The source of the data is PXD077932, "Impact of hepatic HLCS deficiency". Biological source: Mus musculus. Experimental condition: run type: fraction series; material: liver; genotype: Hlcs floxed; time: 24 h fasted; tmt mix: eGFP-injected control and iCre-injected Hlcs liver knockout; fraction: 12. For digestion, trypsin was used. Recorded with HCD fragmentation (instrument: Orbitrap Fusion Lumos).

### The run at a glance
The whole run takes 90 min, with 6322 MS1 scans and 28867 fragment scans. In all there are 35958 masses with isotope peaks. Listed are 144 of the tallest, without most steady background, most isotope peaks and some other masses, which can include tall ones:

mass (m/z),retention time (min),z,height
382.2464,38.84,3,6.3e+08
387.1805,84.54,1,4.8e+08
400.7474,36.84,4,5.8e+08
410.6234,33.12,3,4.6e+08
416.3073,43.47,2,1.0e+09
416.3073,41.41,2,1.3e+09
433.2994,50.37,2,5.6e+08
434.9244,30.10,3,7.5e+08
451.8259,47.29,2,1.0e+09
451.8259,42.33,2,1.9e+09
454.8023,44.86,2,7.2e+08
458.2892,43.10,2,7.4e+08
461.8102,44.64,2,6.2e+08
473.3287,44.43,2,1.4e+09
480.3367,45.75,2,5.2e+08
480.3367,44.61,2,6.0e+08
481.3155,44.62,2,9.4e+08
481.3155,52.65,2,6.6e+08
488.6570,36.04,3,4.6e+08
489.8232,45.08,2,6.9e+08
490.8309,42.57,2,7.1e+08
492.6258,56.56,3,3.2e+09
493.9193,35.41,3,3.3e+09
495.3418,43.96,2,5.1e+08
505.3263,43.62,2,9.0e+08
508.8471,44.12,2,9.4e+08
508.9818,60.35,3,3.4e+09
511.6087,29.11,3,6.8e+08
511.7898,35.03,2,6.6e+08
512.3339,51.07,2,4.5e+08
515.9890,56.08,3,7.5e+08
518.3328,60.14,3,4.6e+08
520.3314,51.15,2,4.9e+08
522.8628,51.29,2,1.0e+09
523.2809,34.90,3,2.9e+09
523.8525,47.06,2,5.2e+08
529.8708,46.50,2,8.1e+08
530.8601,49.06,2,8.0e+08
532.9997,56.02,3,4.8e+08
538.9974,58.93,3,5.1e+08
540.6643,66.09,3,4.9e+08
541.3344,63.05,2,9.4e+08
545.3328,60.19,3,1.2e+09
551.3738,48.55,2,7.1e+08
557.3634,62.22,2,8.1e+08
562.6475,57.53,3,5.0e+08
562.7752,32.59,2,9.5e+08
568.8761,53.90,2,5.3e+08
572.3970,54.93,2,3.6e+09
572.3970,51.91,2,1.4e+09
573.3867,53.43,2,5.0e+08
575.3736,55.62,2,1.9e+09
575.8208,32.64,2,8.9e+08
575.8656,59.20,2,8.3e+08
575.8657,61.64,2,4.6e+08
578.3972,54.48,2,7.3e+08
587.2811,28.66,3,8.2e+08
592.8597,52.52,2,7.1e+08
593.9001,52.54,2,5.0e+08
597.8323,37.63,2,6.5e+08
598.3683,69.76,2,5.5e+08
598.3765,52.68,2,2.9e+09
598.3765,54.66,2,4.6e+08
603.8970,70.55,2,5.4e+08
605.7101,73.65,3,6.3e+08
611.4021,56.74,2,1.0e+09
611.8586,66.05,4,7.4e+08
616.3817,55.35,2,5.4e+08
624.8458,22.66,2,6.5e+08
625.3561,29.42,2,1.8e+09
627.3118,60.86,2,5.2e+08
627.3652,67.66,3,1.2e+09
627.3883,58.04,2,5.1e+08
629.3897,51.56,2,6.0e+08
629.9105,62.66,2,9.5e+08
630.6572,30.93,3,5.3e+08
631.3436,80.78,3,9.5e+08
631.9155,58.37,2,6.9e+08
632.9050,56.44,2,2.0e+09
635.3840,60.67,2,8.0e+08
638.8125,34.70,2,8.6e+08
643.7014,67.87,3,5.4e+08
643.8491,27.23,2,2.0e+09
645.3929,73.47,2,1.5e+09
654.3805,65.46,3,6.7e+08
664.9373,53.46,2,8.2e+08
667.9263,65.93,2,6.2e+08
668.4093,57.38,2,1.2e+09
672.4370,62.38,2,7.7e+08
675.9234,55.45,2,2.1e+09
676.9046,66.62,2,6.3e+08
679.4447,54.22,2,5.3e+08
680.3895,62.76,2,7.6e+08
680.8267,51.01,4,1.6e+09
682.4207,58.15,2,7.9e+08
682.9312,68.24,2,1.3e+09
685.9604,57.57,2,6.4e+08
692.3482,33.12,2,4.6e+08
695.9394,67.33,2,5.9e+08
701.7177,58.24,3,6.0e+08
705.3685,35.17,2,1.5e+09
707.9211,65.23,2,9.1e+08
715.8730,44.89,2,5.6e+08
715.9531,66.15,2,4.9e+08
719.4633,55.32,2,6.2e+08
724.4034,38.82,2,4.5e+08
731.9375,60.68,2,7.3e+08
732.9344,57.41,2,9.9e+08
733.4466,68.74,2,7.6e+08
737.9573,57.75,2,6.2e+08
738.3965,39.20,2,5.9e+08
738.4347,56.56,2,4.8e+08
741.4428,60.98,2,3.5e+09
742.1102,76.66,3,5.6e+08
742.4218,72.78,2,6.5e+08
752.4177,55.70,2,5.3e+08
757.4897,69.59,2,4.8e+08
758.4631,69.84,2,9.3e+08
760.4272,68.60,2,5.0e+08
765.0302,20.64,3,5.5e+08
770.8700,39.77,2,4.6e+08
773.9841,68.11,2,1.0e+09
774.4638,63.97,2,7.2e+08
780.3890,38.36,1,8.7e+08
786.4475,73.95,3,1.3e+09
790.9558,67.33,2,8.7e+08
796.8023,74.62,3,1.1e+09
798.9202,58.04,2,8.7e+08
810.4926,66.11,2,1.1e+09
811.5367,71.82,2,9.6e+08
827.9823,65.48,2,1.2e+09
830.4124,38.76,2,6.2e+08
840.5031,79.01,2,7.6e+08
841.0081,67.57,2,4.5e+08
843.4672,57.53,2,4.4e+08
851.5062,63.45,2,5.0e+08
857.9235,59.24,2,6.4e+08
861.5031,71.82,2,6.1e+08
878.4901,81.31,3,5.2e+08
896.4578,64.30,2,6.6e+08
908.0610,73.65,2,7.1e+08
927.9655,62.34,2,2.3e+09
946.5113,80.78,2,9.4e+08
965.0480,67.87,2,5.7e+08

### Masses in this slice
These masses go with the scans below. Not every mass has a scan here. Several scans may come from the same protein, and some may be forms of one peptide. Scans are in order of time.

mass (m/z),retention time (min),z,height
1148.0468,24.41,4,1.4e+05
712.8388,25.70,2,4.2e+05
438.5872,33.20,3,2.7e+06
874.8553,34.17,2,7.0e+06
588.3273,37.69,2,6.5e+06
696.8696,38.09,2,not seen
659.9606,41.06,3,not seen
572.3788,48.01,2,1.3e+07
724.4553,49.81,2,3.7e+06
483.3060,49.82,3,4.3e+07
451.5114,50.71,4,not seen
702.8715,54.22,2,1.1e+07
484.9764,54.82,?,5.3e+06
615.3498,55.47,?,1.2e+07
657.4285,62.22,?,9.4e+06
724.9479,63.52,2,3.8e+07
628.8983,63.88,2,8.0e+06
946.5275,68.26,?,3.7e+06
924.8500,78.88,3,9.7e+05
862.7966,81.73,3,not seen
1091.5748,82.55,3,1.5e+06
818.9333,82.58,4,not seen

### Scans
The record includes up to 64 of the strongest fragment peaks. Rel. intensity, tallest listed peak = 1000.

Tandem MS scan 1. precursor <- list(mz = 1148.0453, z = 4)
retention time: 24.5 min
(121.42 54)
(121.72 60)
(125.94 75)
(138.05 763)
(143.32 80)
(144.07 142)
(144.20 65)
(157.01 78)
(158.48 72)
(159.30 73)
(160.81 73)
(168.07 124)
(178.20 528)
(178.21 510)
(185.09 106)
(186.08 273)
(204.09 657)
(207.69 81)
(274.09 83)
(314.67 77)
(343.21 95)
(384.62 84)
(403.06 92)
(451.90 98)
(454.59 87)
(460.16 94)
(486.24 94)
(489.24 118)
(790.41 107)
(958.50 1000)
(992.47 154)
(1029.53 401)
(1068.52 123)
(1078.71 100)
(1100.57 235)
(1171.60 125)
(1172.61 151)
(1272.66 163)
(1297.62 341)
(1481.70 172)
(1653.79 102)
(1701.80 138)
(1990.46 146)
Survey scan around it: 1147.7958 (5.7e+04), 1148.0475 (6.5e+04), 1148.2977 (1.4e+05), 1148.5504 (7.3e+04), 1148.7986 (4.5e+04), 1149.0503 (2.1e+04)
Suggested sequence: not identified

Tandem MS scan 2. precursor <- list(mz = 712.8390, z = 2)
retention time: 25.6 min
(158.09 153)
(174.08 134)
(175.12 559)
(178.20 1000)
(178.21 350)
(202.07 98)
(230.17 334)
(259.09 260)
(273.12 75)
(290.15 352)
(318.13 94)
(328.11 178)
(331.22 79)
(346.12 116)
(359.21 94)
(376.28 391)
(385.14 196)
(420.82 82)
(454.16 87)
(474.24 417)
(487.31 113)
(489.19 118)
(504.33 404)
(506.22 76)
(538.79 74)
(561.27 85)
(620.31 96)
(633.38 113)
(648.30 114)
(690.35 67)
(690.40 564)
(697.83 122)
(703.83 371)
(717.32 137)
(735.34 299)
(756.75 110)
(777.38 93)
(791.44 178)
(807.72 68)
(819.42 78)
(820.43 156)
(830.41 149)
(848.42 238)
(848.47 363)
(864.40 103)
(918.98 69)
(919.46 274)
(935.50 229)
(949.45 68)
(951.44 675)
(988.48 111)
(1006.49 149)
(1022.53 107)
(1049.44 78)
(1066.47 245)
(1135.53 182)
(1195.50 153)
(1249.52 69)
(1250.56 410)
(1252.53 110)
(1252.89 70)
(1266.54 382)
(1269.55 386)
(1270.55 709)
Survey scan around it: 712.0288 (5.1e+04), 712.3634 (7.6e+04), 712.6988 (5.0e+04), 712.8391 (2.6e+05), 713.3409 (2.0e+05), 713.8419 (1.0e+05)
Suggested sequence: (tmt)-EDSSSLASEDR, probability 99%
Marked peaks:
158.09,y1-NH3
175.12,y1
230.17,intact tag
273.12,y2-NH3
290.15,y2
331.22,a1
359.21,b1
474.24,b2
489.19,y4-NH3
506.22,y4
561.27,b3
620.31,a4
648.30,b4
690.35,y6
703.83,precursor-H2O^2+
717.32,b5-H2O
735.34,b5
777.38,y7
820.43,a6
830.41,b6-H2O
848.42,b6
864.40,y8
919.46,b7
951.44,y9
988.48,b8-H2O
1006.49,b8
1049.44,y10-NH3
1066.47,y10
1135.53,b9
1250.56,b10

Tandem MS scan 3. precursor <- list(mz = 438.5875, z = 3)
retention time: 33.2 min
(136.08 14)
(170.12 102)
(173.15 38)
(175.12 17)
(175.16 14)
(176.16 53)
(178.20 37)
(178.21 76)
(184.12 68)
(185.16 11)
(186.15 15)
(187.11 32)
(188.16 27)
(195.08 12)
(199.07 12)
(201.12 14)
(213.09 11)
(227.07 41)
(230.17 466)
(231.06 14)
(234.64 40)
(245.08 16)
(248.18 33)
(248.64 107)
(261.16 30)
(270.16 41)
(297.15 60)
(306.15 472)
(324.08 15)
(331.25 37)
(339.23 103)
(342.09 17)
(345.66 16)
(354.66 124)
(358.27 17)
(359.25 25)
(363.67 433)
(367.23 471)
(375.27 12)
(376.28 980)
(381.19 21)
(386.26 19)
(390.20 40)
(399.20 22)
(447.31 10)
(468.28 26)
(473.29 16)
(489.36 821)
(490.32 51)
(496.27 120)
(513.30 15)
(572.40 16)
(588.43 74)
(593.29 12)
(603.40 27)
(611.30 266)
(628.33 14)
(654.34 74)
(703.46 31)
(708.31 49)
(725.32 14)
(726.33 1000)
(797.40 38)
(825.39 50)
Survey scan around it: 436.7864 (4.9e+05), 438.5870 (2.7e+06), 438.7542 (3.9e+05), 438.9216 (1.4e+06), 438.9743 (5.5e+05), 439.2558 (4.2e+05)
Suggested sequence: (tmt)-HEDDVLK(tmt), probability 99%
Marked peaks:
184.12,b1^2+
227.07,int(ED-H2O)
230.17,intact tag
231.06,int(DD)
245.08,int(ED)
248.64,b2^2+
297.15,b3-H2O^2+
306.15,b3^2+
339.23,a1
354.66,b4-H2O^2+
358.27,y1-H2O
359.25,y1-NH3
363.67,b4^2+
367.23,b1
376.28,y1
468.28,a2
489.36,y2
496.27,b2
588.43,y3
593.29,b3-H2O
611.30,b3
703.46,y4
708.31,b4-H2O
726.33,b4
797.40,a5
825.39,b5

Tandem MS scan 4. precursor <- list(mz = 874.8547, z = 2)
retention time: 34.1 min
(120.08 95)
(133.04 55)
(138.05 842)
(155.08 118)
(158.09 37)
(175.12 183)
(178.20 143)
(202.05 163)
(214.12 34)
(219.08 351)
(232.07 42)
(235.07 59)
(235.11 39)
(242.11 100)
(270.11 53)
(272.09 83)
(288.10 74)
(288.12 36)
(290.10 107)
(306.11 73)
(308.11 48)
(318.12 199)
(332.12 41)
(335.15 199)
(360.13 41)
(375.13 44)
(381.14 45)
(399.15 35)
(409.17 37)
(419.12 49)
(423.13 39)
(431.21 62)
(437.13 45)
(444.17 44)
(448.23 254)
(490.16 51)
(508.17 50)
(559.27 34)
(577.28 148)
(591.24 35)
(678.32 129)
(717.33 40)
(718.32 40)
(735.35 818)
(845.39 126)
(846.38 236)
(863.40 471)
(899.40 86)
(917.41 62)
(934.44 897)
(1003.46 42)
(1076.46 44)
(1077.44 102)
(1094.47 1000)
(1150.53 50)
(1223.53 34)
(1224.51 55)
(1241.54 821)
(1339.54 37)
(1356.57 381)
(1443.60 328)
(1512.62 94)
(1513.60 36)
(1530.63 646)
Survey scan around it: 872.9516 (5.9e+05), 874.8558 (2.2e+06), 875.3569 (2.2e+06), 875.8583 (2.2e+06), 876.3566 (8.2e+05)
Suggested sequence: AM(ox)SSDFC(cam)AQGTEIC(cam)R, probability 99%
Marked peaks:
120.08,imm F
133.04,imm C(cam)
155.08,b2-CH4SO
158.09,y1-NH3
175.12,y1
219.08,b2
232.07,int(C(cam)A)
235.07,int(M(ox)S)
242.11,b3-CH4SO
270.11,int(GTE-H2O)
272.09,int(SSD-H2O)
288.10,b3-H2O
288.12,int(GTE)
290.10,int(SSD)
306.11,b3
308.11,int(FC(cam))
318.12,y2-NH3
335.15,y2
360.13,int(C(cam)AQ)
375.13,b4-H2O
423.13,int(DFC(cam))
431.21,y3-NH3
437.13,int(M(ox)SSD)
444.17,b5-CH4SO
448.23,y3
490.16,b5-H2O
508.17,b5
559.27,y4-H2O
577.28,y4
591.24,b6-CH4SO
678.32,y5
717.33,y6-H2O
718.32,y6-NH3
735.35,y6
845.39,y7-H2O
846.38,y7-NH3
863.40,y7
917.41,y8-NH3
934.44,y8
1076.46,y9-H2O
1077.44,y9-NH3
1094.47,y9
1223.53,y10-H2O
1224.51,y10-NH3
1241.54,y10
1339.54,y11-NH3
1356.57,y11
1443.60,y12
1512.62,y13-H2O
1513.60,y13-NH3
1530.63,y13

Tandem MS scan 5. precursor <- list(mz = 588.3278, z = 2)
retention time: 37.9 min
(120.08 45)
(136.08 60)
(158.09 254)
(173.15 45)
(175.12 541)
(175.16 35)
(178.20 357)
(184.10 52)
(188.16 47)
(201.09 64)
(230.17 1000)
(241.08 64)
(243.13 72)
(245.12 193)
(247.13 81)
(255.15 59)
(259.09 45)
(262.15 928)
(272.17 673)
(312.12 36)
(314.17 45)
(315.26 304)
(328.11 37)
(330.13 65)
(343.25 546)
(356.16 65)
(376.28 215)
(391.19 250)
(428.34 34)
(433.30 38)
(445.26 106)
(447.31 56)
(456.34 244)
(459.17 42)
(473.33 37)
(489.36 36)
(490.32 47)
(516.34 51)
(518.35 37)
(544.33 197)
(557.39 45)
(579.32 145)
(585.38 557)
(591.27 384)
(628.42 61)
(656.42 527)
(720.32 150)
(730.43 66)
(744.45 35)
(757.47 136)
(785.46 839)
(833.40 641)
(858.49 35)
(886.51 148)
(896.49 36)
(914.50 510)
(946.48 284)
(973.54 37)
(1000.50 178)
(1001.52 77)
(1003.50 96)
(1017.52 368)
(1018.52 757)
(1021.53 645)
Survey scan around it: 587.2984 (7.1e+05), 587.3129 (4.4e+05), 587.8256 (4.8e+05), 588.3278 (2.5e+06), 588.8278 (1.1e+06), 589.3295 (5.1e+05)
Suggested sequence: (tmt)-IIEAEESR, probability 99%
Marked peaks:
158.09,y1-NH3
175.12,y1
201.09,int(EA)
230.17,intact tag
241.08,int(EE-H2O)
243.13,int(IE)
245.12,y2-NH3
259.09,int(EE)
262.15,y2
312.12,int(EAE-H2O)
314.17,int(IEA)
315.26,a1
330.13,int(EAE)
343.25,b1
391.19,y3
428.34,a2
456.34,b2
459.17,int(EAEE)
557.39,a3
579.32,precursor-H2O^2+
585.38,b3
591.27,y5
628.42,a4
656.42,b4
720.32,y6
757.47,a5
785.46,b5
833.40,y7
886.51,a6
896.49,b6-H2O
914.50,b6

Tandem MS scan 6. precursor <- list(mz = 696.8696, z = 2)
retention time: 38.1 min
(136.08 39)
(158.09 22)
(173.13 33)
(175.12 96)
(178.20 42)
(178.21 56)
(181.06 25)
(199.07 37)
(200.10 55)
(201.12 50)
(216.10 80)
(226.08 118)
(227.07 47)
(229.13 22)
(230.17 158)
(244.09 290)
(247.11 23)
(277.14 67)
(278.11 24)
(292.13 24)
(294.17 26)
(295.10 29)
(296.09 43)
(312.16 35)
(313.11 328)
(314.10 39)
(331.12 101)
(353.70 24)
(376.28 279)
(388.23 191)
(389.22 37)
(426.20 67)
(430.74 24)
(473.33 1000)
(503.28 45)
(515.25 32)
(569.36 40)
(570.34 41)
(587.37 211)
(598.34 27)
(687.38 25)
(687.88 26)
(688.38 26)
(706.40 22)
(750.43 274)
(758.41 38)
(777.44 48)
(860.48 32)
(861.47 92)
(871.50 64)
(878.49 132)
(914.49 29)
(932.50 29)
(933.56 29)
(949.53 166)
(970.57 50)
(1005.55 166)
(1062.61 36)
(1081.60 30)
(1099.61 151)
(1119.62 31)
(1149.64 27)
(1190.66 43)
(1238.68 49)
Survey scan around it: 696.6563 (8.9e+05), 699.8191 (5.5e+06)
Suggested sequence: NESLAQYNPK(tmt), probability 99%
Marked peaks:
136.08,imm Y
173.13,int(SL-CO)
200.10,int(AQ)
201.12,int(SL)
216.10,a2
226.08,b2-H2O
227.07,b2-NH3
230.17,intact tag
244.09,b2
278.11,int(YN)
292.13,int(QY)
313.11,b3-H2O
314.10,b3-NH3
331.12,b3
376.28,y1
426.20,b4-H2O
473.33,y2
515.25,b5
569.36,y3-H2O
570.34,y3-NH3
587.37,y3
750.43,y4
861.47,y5-NH3
878.49,y5
932.50,y6-NH3
949.53,y6
1062.61,y7
1149.64,y8

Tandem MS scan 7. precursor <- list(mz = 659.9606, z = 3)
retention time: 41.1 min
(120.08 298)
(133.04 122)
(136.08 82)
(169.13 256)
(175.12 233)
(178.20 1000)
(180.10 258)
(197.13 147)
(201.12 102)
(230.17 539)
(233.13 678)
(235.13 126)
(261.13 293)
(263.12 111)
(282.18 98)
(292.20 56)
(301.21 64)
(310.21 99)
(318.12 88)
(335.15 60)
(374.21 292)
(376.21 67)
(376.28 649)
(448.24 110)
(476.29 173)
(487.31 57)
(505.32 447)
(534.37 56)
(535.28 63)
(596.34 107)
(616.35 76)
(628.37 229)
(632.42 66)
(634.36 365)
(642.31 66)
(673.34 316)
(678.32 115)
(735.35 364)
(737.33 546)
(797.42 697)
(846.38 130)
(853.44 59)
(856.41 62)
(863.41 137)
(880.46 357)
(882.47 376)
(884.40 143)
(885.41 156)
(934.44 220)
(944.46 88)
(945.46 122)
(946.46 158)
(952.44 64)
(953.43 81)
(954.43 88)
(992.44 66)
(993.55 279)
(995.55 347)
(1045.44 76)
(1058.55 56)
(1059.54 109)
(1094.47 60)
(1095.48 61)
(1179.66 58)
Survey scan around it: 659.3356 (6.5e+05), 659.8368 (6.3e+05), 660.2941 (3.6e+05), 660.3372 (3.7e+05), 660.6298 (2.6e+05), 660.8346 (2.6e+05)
Against scan 4, this peptide measures about 229.17 Da heavier. Recurring here: scan 4's y1, y2, y5, y6, y7, y8 and y9. Moved by the same mass: that scan's b2 to 448.24, b3 to 535.28, b5 to 737.33.
Suggested sequence: (tmt)-AM(ox)SSDFC(cam)AQGTEIC(cam)R, probability 99%
Marked peaks:
120.08,imm F
133.04,imm C(cam)
175.12,y1
230.17,intact tag
301.21,b1
318.12,y2-NH3
335.15,y2
448.24,b2
535.28,b3
673.34,b5-CH4SO
678.32,y5
735.35,y6
737.33,b5
846.38,y7-NH3
856.41,a6
863.41,y7
884.40,b6
885.41,b6 13C
934.44,y8
1094.47,y9
1095.48,y9 13C

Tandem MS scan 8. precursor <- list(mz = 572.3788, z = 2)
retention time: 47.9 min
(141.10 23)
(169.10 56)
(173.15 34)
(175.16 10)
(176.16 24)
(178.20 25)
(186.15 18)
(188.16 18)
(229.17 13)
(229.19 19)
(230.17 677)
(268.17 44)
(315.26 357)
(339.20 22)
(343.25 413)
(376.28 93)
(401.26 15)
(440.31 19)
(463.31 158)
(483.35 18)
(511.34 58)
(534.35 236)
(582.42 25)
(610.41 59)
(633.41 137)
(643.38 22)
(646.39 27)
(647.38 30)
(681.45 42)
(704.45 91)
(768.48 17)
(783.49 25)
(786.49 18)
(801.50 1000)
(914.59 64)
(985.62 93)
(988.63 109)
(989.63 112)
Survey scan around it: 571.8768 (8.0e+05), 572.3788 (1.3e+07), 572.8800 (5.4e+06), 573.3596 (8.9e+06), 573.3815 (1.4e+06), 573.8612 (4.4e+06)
Suggested sequence: (tmt)-LPAVASK(tmt), probability 99%
Marked peaks:
141.10,int(PA-CO)
169.10,int(PA)
230.17,intact tag
268.17,int(PAV)
315.26,a1
339.20,int(PAVA)
343.25,b1
376.28,y1
401.26,y6^2+
440.31,b2
463.31,y2
483.35,a3
511.34,b3
534.35,y3
582.42,a4
610.41,b4
633.41,y4
681.45,b5
704.45,y5
768.48,b6
783.49,y6-H2O
801.50,y6

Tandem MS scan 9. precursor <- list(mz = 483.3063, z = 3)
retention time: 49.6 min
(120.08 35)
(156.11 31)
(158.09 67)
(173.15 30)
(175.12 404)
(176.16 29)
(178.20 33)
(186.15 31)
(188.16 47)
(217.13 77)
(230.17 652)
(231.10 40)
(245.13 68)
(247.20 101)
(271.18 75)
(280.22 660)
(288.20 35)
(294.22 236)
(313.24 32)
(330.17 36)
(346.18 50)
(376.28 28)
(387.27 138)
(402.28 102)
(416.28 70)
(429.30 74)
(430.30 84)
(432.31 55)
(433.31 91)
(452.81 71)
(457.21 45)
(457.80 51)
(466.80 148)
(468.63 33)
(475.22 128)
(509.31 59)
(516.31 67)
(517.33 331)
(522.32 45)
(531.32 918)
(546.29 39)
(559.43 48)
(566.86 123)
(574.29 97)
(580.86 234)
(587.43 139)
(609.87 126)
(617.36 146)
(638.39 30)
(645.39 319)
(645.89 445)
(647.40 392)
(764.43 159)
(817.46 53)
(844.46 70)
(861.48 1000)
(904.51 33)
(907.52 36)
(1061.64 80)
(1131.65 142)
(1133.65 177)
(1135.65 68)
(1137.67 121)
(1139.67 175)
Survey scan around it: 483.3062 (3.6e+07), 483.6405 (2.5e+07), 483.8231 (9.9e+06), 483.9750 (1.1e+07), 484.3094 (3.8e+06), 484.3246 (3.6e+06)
Suggested sequence: (tmt)-K(tmt)PFTEVIR, probability 99%
Marked peaks:
120.08,imm F
158.09,y1-NH3
175.12,y1
217.13,int(PF-CO)
230.17,intact tag
231.10,int(TE)
245.13,int(PF)
271.18,y2-NH3
288.20,y2
294.22,b1^2+
330.17,int(TEV)
346.18,int(PFT)
387.27,y3
416.28,b3^2+
457.80,b4-H2O^2+
466.80,b4^2+
475.22,int(PFTE)
516.31,y4
522.32,b5-H2O^2+
531.32,b5^2+
559.43,a1
574.29,int(PFTEV)
580.86,b6^2+
587.43,b1
617.36,y5
764.43,y6
844.46,y7-NH3
861.48,y7
1061.64,b5

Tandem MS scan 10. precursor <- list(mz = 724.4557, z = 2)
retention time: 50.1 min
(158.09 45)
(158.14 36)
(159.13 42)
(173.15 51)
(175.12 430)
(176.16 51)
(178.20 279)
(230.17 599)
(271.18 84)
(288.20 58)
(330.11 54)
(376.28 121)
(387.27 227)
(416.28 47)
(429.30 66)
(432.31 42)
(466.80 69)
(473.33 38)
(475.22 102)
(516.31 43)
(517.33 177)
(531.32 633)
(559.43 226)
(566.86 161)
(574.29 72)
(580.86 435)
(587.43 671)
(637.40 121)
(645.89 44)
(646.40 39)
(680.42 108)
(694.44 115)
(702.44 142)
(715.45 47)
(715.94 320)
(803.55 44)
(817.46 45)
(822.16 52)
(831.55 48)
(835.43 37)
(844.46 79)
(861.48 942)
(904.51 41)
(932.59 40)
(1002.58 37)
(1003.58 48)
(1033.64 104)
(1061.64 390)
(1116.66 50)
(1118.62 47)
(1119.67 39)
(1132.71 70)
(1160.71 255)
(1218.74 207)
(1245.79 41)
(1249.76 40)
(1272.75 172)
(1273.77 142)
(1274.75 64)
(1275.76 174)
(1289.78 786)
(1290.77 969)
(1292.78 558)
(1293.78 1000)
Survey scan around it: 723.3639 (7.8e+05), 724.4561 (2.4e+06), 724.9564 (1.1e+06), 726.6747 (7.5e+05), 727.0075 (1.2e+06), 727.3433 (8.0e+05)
Same neutral mass as scan 9, in a different charge state. The peaks in common include scan 9's b5, b5^2+, b6^2+, y1, y2, y3, y4 and y7.
Suggested sequence: (tmt)-K(tmt)PFTEVIR, probability 99%
Marked peaks:
158.09,y1-NH3
175.12,y1
230.17,intact tag
271.18,y2-NH3
288.20,y2
387.27,y3
466.80,b4^2+
475.22,int(PFTE)
516.31,y4
531.32,b5^2+
559.43,a1
574.29,int(PFTEV)
580.86,b6^2+
587.43,b1
637.40,b7^2+
715.45,precursor-H2O^2+
715.94,precursor-NH3^2+
803.55,a3
831.55,b3
844.46,y7-NH3
861.48,y7
932.59,b4
1033.64,a5
1061.64,b5
1132.71,a6
1160.71,b6

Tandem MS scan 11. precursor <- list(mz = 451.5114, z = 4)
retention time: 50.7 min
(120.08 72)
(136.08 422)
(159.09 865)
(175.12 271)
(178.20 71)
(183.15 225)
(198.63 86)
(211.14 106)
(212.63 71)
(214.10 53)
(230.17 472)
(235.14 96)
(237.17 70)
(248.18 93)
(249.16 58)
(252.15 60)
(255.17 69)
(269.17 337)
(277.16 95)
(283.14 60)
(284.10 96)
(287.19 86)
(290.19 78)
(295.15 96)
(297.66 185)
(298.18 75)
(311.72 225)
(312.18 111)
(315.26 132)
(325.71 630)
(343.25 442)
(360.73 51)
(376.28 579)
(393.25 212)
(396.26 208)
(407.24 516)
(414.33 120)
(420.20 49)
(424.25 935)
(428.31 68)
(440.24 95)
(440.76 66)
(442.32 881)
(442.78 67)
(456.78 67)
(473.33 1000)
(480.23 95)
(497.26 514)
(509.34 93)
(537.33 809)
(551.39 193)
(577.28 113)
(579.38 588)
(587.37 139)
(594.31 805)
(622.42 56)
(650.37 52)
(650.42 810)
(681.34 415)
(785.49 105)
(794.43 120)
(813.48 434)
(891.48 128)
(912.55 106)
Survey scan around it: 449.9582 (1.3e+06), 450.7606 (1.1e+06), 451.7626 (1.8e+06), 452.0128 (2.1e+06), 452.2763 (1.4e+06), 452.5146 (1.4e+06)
Suggested sequence: (tmt)-GHLLYVPLSPGQHR, probability 99%
Marked peaks:
136.08,imm Y
175.12,y1
183.15,int(PL-CO)
211.14,int(PL)
212.63,b2^2+
230.17,intact tag
269.17,b3^2+
283.14,int(PGQ)
287.19,b1
295.15,y2-NH3
297.66,y5^2+
298.18,int(PLS)
312.18,y2
325.71,b4^2+
396.26,a2
407.24,b5^2+
420.20,int(PGQH)
424.25,b2
440.24,y3
456.78,b6^2+
480.23,y4-NH3
497.26,y4
509.34,a3
537.33,b3
577.28,y5-NH3
594.31,y5
622.42,a4
650.42,b4
681.34,y6
785.49,a5
794.43,y7
813.48,b5
891.48,y8
912.55,b6

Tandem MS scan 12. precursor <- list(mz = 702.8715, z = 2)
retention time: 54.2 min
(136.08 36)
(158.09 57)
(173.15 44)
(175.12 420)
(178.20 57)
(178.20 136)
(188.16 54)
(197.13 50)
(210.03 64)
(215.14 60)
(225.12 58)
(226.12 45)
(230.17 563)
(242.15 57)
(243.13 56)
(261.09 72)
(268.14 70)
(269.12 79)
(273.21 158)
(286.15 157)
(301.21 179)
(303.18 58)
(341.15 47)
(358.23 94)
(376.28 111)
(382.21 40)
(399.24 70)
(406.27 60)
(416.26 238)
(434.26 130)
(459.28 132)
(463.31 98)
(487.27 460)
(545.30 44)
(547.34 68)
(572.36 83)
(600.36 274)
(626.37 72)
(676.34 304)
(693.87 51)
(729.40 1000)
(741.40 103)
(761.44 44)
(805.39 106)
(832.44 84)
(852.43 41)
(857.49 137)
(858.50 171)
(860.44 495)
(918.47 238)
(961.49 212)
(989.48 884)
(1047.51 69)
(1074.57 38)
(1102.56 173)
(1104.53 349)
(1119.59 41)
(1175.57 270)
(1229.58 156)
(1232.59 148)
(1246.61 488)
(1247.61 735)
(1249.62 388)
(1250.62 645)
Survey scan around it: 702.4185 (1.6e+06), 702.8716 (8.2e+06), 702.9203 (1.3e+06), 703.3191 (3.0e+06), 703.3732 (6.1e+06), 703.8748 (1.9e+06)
Suggested sequence: (tmt)-AGEIEMELQR, probability 99%
Marked peaks:
158.09,y1-NH3
175.12,y1
215.14,int(EI-CO)
225.12,int(EI-H2O)
230.17,intact tag
242.15,int(LQ)
243.13,int(EI)
261.09,int(EM)
273.21,a1
286.15,y2-NH3
301.21,b1
303.18,y2
358.23,b2
399.24,y3-NH3
416.26,y3
459.28,a3
487.27,b3
545.30,y4
572.36,a4
600.36,b4
676.34,y5
693.87,precursor-H2O^2+
729.40,b5
805.39,y6
832.44,a6
860.44,b6
918.47,y7
961.49,a7
989.48,b7
1047.51,y8
1074.57,a8
1102.56,b8
1104.53,y9

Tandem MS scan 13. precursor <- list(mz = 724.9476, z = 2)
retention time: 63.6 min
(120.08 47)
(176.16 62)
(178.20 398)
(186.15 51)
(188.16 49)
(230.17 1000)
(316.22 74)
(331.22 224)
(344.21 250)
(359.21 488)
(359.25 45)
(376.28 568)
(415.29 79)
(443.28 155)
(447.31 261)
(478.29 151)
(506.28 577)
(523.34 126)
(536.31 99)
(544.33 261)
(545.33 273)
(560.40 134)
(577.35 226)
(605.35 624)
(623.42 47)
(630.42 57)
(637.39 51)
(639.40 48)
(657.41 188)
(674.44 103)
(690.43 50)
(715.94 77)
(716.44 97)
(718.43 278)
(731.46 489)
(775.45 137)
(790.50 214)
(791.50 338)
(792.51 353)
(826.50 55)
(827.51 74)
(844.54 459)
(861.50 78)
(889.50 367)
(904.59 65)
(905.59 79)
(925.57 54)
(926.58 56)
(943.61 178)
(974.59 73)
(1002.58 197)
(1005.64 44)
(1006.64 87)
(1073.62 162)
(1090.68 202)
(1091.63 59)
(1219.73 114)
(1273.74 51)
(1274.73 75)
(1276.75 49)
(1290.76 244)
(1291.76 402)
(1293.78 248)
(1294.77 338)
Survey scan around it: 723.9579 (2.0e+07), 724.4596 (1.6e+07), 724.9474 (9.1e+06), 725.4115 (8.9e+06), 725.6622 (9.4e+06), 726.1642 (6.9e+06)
Suggested sequence: (tmt)-EFVLGNLAK(tmt), probability 99%
Marked peaks:
120.08,imm F
230.17,intact tag
331.22,a1
359.21,b1
359.25,y1-NH3
376.28,y1
447.31,y2
478.29,a2
506.28,b2
560.40,y3
577.35,a3
605.35,b3
657.41,y4-NH3
674.44,y4
690.43,a4
715.94,precursor-H2O^2+
716.44,precursor-NH3^2+
718.43,b4
731.46,y5
775.45,b5
827.51,y6-NH3
844.54,y6
861.50,a6
889.50,b6
926.58,y7-NH3
943.61,y7
974.59,a7
1002.58,b7
1073.62,b8
1090.68,y8

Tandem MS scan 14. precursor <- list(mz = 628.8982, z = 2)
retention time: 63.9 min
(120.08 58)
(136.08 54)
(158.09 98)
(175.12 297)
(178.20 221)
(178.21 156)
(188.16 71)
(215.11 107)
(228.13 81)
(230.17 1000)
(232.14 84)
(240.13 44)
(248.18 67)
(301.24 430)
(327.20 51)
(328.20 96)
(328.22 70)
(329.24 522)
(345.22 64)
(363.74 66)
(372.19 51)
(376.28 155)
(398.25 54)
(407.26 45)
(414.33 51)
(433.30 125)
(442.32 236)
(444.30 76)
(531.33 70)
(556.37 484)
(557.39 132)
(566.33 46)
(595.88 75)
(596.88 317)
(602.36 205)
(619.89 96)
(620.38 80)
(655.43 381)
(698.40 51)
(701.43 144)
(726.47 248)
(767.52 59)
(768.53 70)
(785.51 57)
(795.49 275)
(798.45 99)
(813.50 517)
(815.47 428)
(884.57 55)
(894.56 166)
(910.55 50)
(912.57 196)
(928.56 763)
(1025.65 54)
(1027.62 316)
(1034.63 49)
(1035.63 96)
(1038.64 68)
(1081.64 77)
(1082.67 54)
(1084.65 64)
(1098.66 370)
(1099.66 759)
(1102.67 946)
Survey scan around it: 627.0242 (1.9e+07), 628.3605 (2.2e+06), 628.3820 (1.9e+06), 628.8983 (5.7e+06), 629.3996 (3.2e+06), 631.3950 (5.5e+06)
Suggested sequence: (tmt)-VINVASVLGR, probability 99%
Marked peaks:
158.09,y1-NH3
175.12,y1
215.11,y2-NH3
228.13,int(IN)
230.17,intact tag
232.14,y2
301.24,a1
327.20,int(INV)
328.20,y3-NH3
329.24,b1
345.22,y3
372.19,int(NVAS)
414.33,a2
442.32,b2
531.33,y5
556.37,b3
602.36,y6
619.89,precursor-H2O^2+
620.38,precursor-NH3^2+
655.43,b4
701.43,y7
726.47,b5
785.51,a6
795.49,b6-H2O
798.45,y8-NH3
813.50,b6
815.47,y8
884.57,a7
894.56,b7-H2O
910.55,y9-H2O
912.57,b7
928.56,y9
1025.65,b8

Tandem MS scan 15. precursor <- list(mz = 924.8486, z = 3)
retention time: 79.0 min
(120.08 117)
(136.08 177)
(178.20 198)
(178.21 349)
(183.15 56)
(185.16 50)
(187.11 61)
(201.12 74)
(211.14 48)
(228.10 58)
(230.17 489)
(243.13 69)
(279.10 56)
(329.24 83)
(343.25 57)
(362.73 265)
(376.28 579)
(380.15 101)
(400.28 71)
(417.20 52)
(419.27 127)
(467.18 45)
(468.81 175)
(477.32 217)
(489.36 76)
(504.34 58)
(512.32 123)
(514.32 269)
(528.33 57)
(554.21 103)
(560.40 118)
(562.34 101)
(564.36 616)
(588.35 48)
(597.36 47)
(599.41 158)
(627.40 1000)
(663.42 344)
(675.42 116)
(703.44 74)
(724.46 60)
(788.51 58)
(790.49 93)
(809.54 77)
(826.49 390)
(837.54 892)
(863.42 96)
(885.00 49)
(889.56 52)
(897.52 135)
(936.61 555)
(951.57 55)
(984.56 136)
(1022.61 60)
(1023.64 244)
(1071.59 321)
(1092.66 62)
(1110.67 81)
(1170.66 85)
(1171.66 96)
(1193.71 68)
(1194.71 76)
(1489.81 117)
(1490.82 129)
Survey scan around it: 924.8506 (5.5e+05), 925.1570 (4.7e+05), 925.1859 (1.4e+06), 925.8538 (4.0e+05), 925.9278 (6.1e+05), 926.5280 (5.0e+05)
Suggested sequence: (tmt)-VANLPLVSSTYDLVSSAYVSTK(tmt), probability 99%
Marked peaks:
136.08,imm Y
183.15,int(LP-CO)
187.11,int(VS)
211.14,int(LP)
230.17,intact tag
279.10,int(YD)
329.24,b1
376.28,y1
380.15,int(TYD)
400.28,b2
467.18,int(STYD)
477.32,y2
514.32,b3
564.36,y3
599.41,a4
627.40,b4
663.42,y4
724.46,b5
809.54,a6
826.49,y5
837.54,b6
897.52,y6
936.61,b7
984.56,y7
1023.64,b8
1071.59,y8
1092.66,b9-H2O
1110.67,b9
1170.66,y9
1171.66,y9 13C
1193.71,b10-H2O
1194.71,b10-H2O 13C
1489.81,b12
1490.82,b12 13C

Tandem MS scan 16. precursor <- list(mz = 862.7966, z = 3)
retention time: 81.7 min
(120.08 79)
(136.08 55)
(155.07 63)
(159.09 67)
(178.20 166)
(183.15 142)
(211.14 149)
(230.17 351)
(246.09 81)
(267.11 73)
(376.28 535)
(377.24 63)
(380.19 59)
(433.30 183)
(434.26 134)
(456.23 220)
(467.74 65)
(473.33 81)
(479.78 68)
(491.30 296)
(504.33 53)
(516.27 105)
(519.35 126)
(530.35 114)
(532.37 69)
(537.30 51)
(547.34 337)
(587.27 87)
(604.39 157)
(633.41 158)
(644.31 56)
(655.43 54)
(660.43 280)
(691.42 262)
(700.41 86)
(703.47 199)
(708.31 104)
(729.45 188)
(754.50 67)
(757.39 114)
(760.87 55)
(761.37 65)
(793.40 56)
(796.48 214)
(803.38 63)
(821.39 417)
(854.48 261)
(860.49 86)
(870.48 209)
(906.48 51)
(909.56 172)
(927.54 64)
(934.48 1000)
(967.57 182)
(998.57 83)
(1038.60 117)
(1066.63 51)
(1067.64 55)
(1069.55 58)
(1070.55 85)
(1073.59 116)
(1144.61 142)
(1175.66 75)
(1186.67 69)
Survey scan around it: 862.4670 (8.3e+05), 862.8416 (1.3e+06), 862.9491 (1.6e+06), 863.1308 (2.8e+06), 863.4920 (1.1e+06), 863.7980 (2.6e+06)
Suggested sequence: (tmt)-DM(ox)ESLLPLMNMVIYSIDK(tmt), probability 99%
Marked peaks:
136.08,imm Y
230.17,intact tag
376.28,y1
456.23,int(PLMN)
491.30,y2
587.27,int(PLMNM)
604.39,y3
644.31,b4-CH4SO
691.42,y4
708.31,b4
757.39,b5-CH4SO
793.40,a5
803.38,b5-H2O
821.39,b5
854.48,y5
870.48,b6-CH4SO
906.48,a6
934.48,b6
967.57,y6
1066.63,y7
1067.64,y7 13C
1144.61,b8

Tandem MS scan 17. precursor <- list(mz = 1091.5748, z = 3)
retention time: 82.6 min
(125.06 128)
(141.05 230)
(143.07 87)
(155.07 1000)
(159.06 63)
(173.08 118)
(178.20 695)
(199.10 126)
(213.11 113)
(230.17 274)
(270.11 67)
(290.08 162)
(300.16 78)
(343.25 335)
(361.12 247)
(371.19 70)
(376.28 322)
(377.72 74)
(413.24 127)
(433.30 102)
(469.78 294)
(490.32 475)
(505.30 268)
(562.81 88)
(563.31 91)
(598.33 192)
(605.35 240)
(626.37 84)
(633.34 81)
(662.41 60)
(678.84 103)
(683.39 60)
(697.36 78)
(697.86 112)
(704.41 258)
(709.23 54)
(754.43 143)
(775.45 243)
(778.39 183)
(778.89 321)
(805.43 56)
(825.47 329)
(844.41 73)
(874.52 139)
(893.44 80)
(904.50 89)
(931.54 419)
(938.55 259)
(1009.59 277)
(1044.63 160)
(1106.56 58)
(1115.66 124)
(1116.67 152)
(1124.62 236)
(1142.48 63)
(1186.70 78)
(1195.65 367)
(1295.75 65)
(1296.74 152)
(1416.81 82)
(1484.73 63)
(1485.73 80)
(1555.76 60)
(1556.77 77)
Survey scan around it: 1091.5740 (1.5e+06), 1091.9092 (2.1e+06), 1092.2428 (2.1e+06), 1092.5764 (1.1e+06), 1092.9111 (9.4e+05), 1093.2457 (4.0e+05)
Suggested sequence: (tmt)-LPGEGAALADAC(cam)EAMVAVMAALGVAVDGGK(tmt), probability 99%
Marked peaks:
230.17,intact tag
290.08,int(C(cam)E)
300.16,int(LAD)
343.25,b1
361.12,int(AC(cam)E)
371.19,int(ALAD)
376.28,y1
433.30,y2
490.32,y3
605.35,y4
626.37,b4
683.39,b5
704.41,y5
754.43,b6
775.45,y6
825.47,b7
874.52,y7
931.54,y8
938.55,b8
1009.59,b9
1044.63,y9
1115.66,y10
1116.67,y10 13C
1124.62,b10
1186.70,y11
1195.65,b11
1416.81,y13
1484.73,b13
1485.73,b13 13C
1555.76,b14

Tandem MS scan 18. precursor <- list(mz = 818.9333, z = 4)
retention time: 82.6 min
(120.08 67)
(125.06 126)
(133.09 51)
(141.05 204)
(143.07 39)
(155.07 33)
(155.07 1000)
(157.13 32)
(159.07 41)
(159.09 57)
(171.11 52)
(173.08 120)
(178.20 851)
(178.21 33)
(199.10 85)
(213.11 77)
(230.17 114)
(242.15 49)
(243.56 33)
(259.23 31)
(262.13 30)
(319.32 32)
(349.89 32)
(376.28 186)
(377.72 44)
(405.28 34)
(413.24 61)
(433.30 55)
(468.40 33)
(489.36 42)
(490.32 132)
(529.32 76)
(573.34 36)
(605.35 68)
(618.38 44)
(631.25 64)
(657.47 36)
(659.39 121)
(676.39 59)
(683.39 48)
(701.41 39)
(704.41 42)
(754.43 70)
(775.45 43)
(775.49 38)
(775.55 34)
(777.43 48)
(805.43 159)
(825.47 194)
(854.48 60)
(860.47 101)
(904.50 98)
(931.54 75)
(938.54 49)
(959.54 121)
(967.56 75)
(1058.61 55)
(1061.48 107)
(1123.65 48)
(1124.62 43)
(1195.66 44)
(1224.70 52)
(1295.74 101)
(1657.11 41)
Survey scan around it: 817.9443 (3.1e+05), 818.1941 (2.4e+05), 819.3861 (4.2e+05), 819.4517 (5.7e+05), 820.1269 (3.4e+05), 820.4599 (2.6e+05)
The same neutral mass as scan 17, in a different charge state and at about the same time. Recurring here: scan 17's b11, y1, y2, y3, y4, y5, y6 and y8.
Suggested sequence: (tmt)-LPGEGAALADAC(cam)EAMVAVMAALGVAVDGGK(tmt), probability 90%
Marked peaks:
230.17,intact tag
376.28,y1
433.30,y2
490.32,y3
605.35,y4
683.39,b5
704.41,y5
754.43,b6
775.45,y6
825.47,b7
931.54,y8
938.54,b8
1124.62,b10
1195.66,b11

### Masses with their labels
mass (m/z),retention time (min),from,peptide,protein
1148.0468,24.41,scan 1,unlabelled,-
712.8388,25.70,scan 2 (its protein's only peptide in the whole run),(tmt)-EDSSSLASEDR,Bach1 (rests on one peptide)
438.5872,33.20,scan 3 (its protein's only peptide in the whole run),(tmt)-HEDDVLK(tmt),Cyp4f15 (rests on one peptide)
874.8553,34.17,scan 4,AM(ox)SSDFC(cam)AQGTEIC(cam)R,Acox2
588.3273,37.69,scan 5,(tmt)-IIEAEESR,Dnajc11
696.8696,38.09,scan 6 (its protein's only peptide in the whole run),NESLAQYNPK(tmt),Pik3r1 (rests on one peptide)
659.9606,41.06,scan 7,(tmt)-AM(ox)SSDFC(cam)AQGTEIC(cam)R,Acox2
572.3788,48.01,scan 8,(tmt)-LPAVASK(tmt),Pfas
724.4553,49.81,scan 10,(tmt)-K(tmt)PFTEVIR,Gpt2 (or a close relative)
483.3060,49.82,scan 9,(tmt)-K(tmt)PFTEVIR,Gpt2 (or a close relative)
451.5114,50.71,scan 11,(tmt)-GHLLYVPLSPGQHR,Pfas
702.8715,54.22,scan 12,(tmt)-AGEIEMELQR,Gpt2
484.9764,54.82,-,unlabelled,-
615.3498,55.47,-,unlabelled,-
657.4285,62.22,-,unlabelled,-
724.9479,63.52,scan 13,(tmt)-EFVLGNLAK(tmt),Gpt2
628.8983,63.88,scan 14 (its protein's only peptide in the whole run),(tmt)-VINVASVLGR,Rdh9 (rests on one peptide)
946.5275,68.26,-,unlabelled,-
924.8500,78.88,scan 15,(tmt)-VANLPLVSSTYDLVSSAYVSTK(tmt),Plin2
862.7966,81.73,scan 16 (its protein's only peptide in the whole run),(tmt)-DM(ox)ESLLPLMNMVIYSIDK(tmt),Ccdc47 (rests on one peptide)
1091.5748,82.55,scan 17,(tmt)-LPGEGAALADAC(cam)EAMVAVMAALGVAVDGGK(tmt),Pfas
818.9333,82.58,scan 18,(tmt)-LPGEGAALADAC(cam)EAMVAVMAALGVAVDGGK(tmt),Pfas

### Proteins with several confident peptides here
- Scans 8, 11, 17 and 18: 3 peptides of Phosphoribosylformylglycinamidine synthase (Pfas, Q5SUR0). These scans cover residues 670-676, 773-802 and 848-861 of its 1337 residues.
- Scans 9, 10, 12 and 13: 3 peptides of Alanine aminotransferase 2 (Gpt2, Q8BGT5). These scans cover residues 72-81, 85-92 and 406-414 of its 522 residues. 1 of the peptides could also come from a close relative.